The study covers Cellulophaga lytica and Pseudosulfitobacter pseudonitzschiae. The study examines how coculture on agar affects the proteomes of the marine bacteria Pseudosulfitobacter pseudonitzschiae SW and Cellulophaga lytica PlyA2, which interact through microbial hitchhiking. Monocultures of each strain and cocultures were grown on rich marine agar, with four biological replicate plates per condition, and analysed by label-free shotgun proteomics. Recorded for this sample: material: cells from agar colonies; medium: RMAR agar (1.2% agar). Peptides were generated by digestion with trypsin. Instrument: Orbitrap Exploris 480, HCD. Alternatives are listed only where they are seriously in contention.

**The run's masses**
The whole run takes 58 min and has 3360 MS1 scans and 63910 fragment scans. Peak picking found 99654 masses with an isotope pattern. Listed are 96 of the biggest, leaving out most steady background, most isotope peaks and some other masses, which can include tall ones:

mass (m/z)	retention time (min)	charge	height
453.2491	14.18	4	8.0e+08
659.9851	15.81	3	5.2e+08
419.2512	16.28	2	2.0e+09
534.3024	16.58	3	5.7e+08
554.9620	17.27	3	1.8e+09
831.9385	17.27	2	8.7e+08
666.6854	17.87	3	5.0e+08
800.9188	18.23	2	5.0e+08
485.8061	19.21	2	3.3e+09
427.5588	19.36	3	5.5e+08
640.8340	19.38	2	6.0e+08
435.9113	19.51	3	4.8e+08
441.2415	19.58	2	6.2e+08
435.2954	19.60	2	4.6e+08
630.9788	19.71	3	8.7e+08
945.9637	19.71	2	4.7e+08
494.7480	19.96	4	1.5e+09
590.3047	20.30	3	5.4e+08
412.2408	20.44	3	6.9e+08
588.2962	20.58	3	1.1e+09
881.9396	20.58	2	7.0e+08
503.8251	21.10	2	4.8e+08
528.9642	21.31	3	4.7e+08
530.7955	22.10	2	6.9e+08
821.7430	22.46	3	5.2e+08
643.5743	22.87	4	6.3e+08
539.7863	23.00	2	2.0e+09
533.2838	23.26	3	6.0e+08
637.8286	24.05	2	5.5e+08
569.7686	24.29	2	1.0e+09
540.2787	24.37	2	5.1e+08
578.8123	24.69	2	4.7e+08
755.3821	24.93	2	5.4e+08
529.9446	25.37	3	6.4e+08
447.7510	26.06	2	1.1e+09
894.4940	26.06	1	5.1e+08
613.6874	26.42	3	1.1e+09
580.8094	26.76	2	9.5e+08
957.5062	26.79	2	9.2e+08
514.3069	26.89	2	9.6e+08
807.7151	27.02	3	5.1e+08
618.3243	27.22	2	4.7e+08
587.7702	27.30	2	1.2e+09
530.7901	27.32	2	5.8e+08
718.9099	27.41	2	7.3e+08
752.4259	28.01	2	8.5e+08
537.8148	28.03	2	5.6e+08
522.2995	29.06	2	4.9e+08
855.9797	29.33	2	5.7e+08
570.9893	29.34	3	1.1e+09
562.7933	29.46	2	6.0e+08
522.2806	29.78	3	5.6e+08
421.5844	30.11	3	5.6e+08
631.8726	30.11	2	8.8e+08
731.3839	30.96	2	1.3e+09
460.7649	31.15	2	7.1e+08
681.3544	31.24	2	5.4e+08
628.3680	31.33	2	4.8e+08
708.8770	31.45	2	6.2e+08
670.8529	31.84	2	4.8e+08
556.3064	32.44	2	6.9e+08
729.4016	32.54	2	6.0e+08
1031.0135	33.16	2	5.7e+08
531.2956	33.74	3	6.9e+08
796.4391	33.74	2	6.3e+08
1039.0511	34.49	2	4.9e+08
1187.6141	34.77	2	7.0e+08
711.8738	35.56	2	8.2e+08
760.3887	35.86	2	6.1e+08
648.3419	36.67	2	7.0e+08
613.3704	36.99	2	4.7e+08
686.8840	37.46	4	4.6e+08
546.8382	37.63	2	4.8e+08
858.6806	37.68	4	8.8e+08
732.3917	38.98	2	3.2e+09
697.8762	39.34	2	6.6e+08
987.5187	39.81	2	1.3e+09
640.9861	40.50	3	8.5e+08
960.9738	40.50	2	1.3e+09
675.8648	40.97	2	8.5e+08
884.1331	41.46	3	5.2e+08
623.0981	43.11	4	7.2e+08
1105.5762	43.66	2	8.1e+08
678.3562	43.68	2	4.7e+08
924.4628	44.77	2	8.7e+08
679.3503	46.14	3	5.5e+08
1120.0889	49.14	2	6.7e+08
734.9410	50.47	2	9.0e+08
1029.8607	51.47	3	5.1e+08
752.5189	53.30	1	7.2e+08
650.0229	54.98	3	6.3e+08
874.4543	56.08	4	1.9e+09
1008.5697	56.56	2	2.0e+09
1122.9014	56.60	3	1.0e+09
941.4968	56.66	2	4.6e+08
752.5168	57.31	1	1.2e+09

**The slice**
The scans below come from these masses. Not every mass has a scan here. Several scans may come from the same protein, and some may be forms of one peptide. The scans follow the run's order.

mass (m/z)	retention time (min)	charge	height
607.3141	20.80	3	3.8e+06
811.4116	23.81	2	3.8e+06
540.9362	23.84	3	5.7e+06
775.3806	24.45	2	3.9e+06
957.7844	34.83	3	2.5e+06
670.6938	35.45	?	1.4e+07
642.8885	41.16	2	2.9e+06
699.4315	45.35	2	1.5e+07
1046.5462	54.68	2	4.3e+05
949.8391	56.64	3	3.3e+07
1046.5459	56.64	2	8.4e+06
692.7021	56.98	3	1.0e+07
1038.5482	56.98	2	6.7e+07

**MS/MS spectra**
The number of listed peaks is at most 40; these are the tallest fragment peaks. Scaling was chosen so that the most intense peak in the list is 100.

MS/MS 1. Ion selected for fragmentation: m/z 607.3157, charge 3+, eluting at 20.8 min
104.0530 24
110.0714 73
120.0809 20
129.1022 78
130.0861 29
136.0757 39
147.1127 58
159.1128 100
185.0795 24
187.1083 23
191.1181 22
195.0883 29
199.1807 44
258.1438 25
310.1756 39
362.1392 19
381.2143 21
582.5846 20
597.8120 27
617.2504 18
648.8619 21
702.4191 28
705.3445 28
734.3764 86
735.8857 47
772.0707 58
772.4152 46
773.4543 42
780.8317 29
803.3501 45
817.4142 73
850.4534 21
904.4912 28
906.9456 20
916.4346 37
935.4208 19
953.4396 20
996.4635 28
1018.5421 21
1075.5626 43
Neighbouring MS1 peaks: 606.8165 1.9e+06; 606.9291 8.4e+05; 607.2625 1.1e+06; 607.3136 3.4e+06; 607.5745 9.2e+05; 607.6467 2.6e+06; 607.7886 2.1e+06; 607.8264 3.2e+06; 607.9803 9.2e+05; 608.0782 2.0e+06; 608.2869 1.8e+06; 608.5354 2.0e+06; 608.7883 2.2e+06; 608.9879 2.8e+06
Explained peaks: immonium M (104.0530), immonium H (110.0714), y1-H2O (129.1022), y1-NH3 (130.0861), immonium Y (136.0757), y1 (147.1127), a2 (159.1128), b2 (187.1083), y12++ (648.8619), y6 (702.4191), y7 (773.4543), b7 (803.3501), y14++ (817.4142), y8 (904.4912), b8 (916.4346)
Best match: SVC[+71.0371]YHAAIMANEIKAK (confidence 90%)

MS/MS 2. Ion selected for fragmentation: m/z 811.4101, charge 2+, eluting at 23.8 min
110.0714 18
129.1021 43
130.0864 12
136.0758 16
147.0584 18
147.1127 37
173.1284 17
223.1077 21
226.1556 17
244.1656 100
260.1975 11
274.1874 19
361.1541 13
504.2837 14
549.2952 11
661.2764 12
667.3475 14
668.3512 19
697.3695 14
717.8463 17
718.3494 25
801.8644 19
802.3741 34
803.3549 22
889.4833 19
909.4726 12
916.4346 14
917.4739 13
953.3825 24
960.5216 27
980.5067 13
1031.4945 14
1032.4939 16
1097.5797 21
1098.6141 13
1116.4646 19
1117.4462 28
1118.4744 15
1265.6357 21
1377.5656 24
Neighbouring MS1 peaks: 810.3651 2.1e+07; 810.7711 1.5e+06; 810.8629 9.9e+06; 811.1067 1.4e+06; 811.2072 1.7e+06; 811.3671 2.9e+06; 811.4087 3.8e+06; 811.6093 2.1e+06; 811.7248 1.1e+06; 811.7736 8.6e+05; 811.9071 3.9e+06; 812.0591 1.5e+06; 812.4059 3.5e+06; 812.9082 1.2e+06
Explained peaks: immonium H (110.0714), y1-H2O (129.1021), y1-NH3 (130.0864), immonium Y (136.0758), y1 (147.1127), y2 (260.1975), b3 (361.1541), y10++ (549.2952), b5 (661.2764), y12++ (717.8463), y12++ isotope (718.3494), precursor-NH3++ (802.3741), b7 (803.3549), y8 (889.4833), b8 (916.4346), y9 (960.5216), y10 (1097.5797)
Best match: SVC[+71.0371]YHAAIMANEIK at M+1 (confidence 90%)

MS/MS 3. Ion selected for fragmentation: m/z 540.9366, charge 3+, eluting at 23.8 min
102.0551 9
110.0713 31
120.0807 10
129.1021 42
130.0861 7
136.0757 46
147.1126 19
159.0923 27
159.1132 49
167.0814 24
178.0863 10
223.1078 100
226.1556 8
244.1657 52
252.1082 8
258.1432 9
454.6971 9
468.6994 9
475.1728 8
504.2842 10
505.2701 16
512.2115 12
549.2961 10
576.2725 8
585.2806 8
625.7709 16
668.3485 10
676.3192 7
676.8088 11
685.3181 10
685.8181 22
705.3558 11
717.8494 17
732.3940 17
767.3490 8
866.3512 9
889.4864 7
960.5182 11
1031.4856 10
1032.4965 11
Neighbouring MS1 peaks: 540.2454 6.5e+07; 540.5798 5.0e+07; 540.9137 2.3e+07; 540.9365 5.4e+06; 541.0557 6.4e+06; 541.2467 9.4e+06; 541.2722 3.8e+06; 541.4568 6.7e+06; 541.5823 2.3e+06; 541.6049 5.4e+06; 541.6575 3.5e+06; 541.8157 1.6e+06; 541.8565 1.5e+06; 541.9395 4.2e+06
Compared with scan 1, the neutral mass is about 199.14 Da lighter. The peaks in common include scan 1's y1. Moved by the same mass, divided by the ion's charge: that scan's y8 to 705.3558 (y6 here), y12++ to 549.2961 (y10++ here), y14++ to 717.8494 (y12++ here).
Explained peaks: immonium E (102.0551), immonium H (110.0713), y1-H2O (129.1021), y1-NH3 (130.0861), immonium Y (136.0757), y1 (147.1126), a2 (159.1132), internal C[+71.0371]YH (475.1728), y10++ (549.2961), y6 (705.3558), y12++ (717.8494), y8 (889.4864), y9 (960.5182)
Best match: SVC[+71.0371]YHAAIMANEIK (confidence 90%)

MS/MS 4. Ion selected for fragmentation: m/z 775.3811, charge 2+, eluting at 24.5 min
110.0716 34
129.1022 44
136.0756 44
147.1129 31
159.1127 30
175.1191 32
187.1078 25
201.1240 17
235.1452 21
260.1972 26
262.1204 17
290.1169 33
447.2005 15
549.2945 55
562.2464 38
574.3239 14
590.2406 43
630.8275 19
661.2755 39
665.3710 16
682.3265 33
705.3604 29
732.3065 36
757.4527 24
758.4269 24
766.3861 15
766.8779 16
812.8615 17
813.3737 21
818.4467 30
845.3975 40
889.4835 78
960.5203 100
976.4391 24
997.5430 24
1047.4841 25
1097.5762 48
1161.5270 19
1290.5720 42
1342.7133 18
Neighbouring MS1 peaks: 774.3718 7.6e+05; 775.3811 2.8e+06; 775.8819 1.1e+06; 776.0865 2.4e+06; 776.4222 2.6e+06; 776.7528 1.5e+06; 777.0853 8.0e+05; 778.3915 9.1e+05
Compared with scan 3, the neutral mass is about 71.04 Da lighter. Shared peaks include that scan's y1, y6, y8, y9 and y10++. Shifted by that mass, divided by the ion's charge: scan 3's y12++ to 682.3265.
Explained peaks: immonium H (110.0716), y1-H2O (129.1022), immonium Y (136.0756), y1 (147.1129), a2 (159.1127), b2 (187.1078), y2 (260.1972), a3 (262.1204), b3 (290.1169), y10++ (549.2945), a5 (562.2464), y5 (574.3239), b5 (590.2406), y11++ (630.8275), b6 (661.2755), y12++ (682.3265), y6 (705.3604), b7 (732.3065), y7 (818.4467), b8 (845.3975), y8 (889.4835), y9 (960.5203), b9 (976.4391), b10 (1047.4841), y10 (1097.5762), b11 (1161.5270), b12 (1290.5720)
Best match: SVCYHAAIMANEIK (confidence 90%)

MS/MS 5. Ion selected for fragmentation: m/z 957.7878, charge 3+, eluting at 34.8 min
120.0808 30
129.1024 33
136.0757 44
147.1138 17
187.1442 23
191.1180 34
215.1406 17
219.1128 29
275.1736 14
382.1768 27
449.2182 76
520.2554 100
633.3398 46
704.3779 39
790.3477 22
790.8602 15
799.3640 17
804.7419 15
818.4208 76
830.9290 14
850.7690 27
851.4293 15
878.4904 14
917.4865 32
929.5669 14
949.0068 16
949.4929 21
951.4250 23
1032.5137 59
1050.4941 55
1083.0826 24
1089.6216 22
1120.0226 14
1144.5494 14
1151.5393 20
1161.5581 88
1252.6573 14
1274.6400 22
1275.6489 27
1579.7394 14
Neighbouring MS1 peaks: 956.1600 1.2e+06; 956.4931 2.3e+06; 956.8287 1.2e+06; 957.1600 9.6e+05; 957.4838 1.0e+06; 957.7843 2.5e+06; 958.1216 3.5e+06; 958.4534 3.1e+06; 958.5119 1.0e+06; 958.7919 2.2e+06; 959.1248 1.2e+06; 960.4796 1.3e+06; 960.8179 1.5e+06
Explained peaks: immonium F (120.0808), y1-H2O (129.1024), immonium Y (136.0757), y1 (147.1138), internal TI-CO (187.1442), a2 (191.1180), internal TI (215.1406), b2 (219.1128), y2 (275.1736), b3 (382.1768), y3 (449.2182), y4 (520.2554), y5 (633.3398), y6 (704.3779), b13-H2O++ (790.3477), b13++ (799.3640), y7 (818.4208), y8 (917.4865), b7 (951.4250), y9 (1032.5137), b8 (1050.4941), b9 (1151.5393), y10 (1161.5581), y11 (1274.6400), y11 isotope (1275.6489)
Best match: AFYYDKYVTTDETIEDVNAIAC[+71.0371]QK (confidence 90%)

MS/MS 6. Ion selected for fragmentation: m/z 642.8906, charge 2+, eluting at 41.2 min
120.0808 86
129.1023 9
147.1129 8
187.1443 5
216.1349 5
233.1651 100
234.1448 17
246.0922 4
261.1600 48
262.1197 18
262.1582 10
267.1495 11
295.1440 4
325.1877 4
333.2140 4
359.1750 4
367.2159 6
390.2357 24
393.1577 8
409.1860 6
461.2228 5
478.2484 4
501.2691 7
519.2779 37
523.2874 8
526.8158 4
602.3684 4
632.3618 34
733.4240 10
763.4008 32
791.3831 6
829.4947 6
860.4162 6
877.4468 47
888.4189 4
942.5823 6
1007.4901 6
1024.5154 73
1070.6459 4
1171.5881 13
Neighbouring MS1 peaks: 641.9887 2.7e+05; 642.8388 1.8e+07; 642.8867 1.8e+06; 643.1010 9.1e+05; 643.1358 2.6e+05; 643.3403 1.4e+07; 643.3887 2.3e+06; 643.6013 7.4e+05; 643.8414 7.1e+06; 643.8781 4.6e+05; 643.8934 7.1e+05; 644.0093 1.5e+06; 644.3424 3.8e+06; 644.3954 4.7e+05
Explained peaks: y1-H2O (129.1023), y1 (147.1129), a2 (187.1443), b3-H2O (325.1877), y5 (602.3684), y7 (829.4947), y8 (942.5823), y9 (1070.6459)
Best match: LTQLNLLWGVK (confidence 80%)

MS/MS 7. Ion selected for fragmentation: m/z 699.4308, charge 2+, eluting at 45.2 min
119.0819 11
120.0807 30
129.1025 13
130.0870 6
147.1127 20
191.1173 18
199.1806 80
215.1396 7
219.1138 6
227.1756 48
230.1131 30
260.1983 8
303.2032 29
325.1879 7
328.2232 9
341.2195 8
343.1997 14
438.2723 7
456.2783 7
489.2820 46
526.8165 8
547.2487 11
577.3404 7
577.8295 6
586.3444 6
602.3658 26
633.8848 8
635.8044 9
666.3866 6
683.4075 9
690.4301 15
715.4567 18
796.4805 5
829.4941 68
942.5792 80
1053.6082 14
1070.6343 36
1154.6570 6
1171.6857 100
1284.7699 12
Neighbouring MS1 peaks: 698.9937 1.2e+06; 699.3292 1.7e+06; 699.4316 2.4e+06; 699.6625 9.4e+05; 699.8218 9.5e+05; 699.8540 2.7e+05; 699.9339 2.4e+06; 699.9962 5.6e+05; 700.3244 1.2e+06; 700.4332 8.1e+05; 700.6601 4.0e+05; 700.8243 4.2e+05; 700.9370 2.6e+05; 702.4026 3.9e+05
Explained peaks: y1-H2O (129.1025), y1-NH3 (130.0870), y1 (147.1127), a2 (199.1806), internal LT (215.1396), b2 (227.1756), internal TQ (230.1131), y3 (303.2032), internal LTQ-H2O (325.1879), b3 (328.2232), internal LNL (341.2195), internal LTQ (343.1997), b4-H2O (438.2723), b4 (456.2783), y4 (489.2820), y10-H2O++ (577.3404), y10-NH3++ (577.8295), y10++ (586.3444), y5 (602.3658), y11-H2O++ (633.8848), b6-NH3 (666.3866), b6 (683.4075), precursor-H2O++ (690.4301), y6 (715.4567), y7 (829.4941), y8 (942.5792), y9-NH3 (1053.6082), y9 (1070.6343), y10-NH3 (1154.6570), y10 (1171.6857), y11 (1284.7699)
Best match: ILTQLNLLWGVK (confidence 99%)

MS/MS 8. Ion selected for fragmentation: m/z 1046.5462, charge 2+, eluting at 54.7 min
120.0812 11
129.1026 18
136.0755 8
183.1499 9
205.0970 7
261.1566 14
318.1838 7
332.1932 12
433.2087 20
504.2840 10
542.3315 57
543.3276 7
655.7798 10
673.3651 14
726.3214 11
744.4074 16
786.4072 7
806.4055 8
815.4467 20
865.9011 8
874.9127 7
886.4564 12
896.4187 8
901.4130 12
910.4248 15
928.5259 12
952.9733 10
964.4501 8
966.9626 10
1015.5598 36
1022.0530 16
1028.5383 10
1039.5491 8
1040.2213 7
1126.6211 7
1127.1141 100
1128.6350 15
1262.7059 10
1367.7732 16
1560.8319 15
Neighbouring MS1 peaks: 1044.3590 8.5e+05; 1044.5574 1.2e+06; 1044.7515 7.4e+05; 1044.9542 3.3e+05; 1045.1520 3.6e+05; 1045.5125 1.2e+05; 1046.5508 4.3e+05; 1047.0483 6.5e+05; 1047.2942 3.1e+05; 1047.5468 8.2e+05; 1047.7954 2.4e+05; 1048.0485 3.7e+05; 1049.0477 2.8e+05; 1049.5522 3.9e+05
Explained peaks: immonium F (120.0812), y1-H2O (129.1026), b2 (205.0970), y2 (261.1566), b3 (318.1838), y3 (332.1932), b4 (433.2087), y5 (542.3315), y6 (673.3651), y7 (744.4074), y8 (815.4467), y9 (928.5259), b9 (964.4501), y10 (1015.5598), y11 (1128.6350), y15 (1560.8319)
Best match: GFLDVGDM(+15.99)LISLAAMPIANK (confidence 99%)

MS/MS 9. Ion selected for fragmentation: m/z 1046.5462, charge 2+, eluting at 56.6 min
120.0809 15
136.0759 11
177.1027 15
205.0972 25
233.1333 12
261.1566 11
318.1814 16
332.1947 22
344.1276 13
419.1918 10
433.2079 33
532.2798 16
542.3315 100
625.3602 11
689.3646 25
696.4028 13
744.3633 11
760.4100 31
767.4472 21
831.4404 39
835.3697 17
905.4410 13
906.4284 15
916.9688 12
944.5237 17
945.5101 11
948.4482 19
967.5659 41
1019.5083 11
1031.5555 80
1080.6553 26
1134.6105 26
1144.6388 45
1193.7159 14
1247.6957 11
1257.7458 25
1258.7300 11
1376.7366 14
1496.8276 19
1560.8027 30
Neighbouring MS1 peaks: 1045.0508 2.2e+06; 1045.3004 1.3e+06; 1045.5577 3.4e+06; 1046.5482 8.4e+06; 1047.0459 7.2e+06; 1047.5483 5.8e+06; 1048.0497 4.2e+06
Same precursor as scan 8, but 2 min later. A modification may sit on another residue here, which would move the fragments between the two sites. Recurring here: scan 8's b2, b3, b4, y2, y3, y5 and y15.
Explained peaks: immonium F (120.0809), a2 (177.1027), b2 (205.0972), y2 (261.1566), b3 (318.1814), y3 (332.1947), b4 (433.2079), b5 (532.2798), y5 (542.3315), y6 (689.3646), y7-CH4SO (696.4028), y7 (760.4100), y8 (831.4404), b8 (835.3697), y9 (944.5237), b9 (948.4482), y10 (1031.5555), y11 (1144.6388), y15 (1560.8027)
Best match: GFLDVGDMLISLAAM(+15.99)PIANK (confidence 99%)

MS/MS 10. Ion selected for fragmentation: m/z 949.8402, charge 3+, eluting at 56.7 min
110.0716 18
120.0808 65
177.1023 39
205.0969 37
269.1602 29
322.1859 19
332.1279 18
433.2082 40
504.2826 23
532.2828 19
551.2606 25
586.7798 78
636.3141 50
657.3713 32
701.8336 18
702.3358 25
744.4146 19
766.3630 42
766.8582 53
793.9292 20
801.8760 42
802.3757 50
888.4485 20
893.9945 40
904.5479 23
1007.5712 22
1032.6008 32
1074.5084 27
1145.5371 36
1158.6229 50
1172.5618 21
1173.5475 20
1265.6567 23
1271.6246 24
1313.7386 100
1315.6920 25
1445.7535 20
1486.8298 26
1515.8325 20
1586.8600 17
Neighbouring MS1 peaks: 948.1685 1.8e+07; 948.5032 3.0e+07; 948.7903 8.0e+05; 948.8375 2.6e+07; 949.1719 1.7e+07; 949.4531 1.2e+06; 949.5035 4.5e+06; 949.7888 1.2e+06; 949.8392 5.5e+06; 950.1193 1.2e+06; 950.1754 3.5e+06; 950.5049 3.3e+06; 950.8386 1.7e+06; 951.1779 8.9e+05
Relative to scan 9, this peptide measures about 755.42 Da heavier. Shared peaks include that scan's b2, b4 and b5. Moved by the same mass: that scan's y7 to 1515.8325 (y14 here), y8 to 1586.8600 (y15 here).
Explained peaks: immonium F (120.0808), a2 (177.1023), b2 (205.0969), b4 (433.2082), a5 (504.2826), b5 (532.2828), y12++ (657.3713), y15++ (793.9292), y17++ (893.9945), y22++ (1158.6229), y24++ (1265.6567), b25-H2O++ (1271.6246), y12 (1313.7386), y14 (1515.8325), y15 (1586.8600)
Best match: GFLDVGDMLISLAAMPIANKGMVNTLR (confidence 90%)
Probable co-eluting peptide: AIHPHPTMSEAVMEAVADAYDEVIHL, 3+, precursor 949.46. Ions: y2 (269.1602), b3 (322.1859), y7 (888.4485), y9 (1074.5084), b11 (1172.5618)

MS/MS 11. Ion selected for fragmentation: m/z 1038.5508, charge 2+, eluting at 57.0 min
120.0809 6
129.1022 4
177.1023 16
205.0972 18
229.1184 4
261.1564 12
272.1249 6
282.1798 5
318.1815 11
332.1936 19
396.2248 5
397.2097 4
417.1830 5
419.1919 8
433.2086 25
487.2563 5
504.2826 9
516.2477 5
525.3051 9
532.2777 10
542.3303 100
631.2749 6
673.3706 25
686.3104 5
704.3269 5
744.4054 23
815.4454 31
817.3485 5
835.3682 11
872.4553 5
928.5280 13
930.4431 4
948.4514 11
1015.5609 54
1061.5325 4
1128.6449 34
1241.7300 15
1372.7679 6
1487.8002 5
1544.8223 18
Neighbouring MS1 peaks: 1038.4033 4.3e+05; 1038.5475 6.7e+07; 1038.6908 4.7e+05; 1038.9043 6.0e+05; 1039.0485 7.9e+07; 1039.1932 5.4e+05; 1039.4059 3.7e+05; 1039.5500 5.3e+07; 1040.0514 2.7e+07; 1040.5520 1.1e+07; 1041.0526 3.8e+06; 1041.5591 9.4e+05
Relative to scan 8, this peptide measures about 15.99 Da lighter. Shared peaks include that scan's y3, y5, y6, y7, y8, y9, y10 and y11. Moved by the same mass: that scan's b9 to 948.4514, y15 to 1544.8223.
Explained peaks: immonium F (120.0809), y1-H2O (129.1022), a2 (177.1023), b2 (205.0972), internal LD (229.1184), y2 (261.1564), internal DVG (272.1249), internal PIA (282.1798), b3 (318.1815), y3 (332.1936), internal PIAN (396.2248), internal GDML (417.1830), b4 (433.2086), a5 (504.2826), y5-NH3 (525.3051), b5 (532.2777), y5 (542.3303), y6 (673.3706), b7-H2O (686.3104), b7 (704.3269), y7 (744.4054), y8 (815.4454), b8-H2O (817.3485), b8 (835.3682), y9 (928.5280), b9-H2O (930.4431), b9 (948.4514), y10 (1015.5609), b10 (1061.5325), y11 (1128.6449), y12 (1241.7300), y13 (1372.7679), y14 (1487.8002), y15 (1544.8223)
Best match: GFLDVGDMLISLAAMPIANK (confidence 99%)

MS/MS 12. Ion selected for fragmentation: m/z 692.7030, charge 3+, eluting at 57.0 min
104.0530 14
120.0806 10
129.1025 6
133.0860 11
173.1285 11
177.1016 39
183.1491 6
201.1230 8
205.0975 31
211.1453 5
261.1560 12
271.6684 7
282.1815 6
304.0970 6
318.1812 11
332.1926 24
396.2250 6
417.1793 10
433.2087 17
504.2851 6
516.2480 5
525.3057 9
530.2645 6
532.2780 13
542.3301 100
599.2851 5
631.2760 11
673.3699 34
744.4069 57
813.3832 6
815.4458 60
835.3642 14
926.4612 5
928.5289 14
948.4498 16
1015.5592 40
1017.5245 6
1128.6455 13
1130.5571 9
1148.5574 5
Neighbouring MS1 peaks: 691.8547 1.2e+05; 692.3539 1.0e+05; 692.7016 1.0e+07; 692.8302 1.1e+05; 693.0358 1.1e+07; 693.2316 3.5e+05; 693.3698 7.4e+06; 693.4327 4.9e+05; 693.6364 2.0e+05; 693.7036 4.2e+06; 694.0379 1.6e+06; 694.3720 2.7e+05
The same neutral mass as scan 11, in a different charge state and at about the same time. Shared peaks include that scan's y3, y5, y6, y7, y8, y9, y10 and y11.
Explained peaks: immonium M (104.0530), immonium F (120.0806), y1-H2O (129.1025), internal IS-CO (173.1285), a2 (177.1016), internal PI-CO (183.1491), internal IS (201.1230), b2 (205.0975), internal PI (211.1453), y2 (261.1560), y5++ (271.6684), internal PIA (282.1815), internal GDM (304.0970), b3 (318.1812), y3 (332.1926), internal PIAN (396.2250), internal GDML (417.1793), b4 (433.2087), a5 (504.2851), y5-NH3 (525.3057), b5 (532.2780), y5 (542.3301), y6 (673.3699), y7 (744.4069), y8 (815.4458), b8 (835.3642), y9 (928.5289), b9 (948.4498), y10 (1015.5592), y11 (1128.6455), b11-H2O (1130.5571), b11 (1148.5574)
Best match: GFLDVGDMLISLAAMPIANK (confidence 99%)

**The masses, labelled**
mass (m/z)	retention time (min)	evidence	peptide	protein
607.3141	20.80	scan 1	SVC[+71.0371]YHAAIMANEIKAK	Pyruvate kinase (F0RGQ5)
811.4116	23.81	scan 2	SVC[+71.0371]YHAAIMANEIK at M+1	Pyruvate kinase (F0RGQ5)
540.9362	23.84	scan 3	SVC[+71.0371]YHAAIMANEIK	Pyruvate kinase (F0RGQ5)
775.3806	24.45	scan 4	SVCYHAAIMANEIK	Pyruvate kinase (F0RGQ5)
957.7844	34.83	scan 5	AFYYDKYVTTDETIEDVNAIAC[+71.0371]QK	Pyruvate kinase (F0RGQ5)
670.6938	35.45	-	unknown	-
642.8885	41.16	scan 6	LTQLNLLWGVK (uncertain)	Pyruvate kinase (F0RGQ5), if the peptide is right
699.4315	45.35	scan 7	ILTQLNLLWGVK	Pyruvate kinase (F0RGQ5)
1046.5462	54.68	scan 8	GFLDVGDM(+15.99)LISLAAMPIANK	Pyruvate kinase (F0RGQ5)
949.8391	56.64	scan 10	GFLDVGDMLISLAAMPIANKGMVNTLR	Pyruvate kinase (F0RGQ5)
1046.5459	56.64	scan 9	GFLDVGDMLISLAAM(+15.99)PIANK	Pyruvate kinase (F0RGQ5)
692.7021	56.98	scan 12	GFLDVGDMLISLAAMPIANK	Pyruvate kinase (F0RGQ5)
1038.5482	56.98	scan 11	GFLDVGDMLISLAAMPIANK	Pyruvate kinase (F0RGQ5)

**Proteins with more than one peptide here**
- Scans 1, 2, 3, 4, 5, 7, 8, 9, 10, 11 and 12: 6 peptides of Pyruvate kinase (Celly_1256, F0RGQ5). These scans cover residues 361-376 and 409-471 of its 482 residues. Scan 6 may belong here too.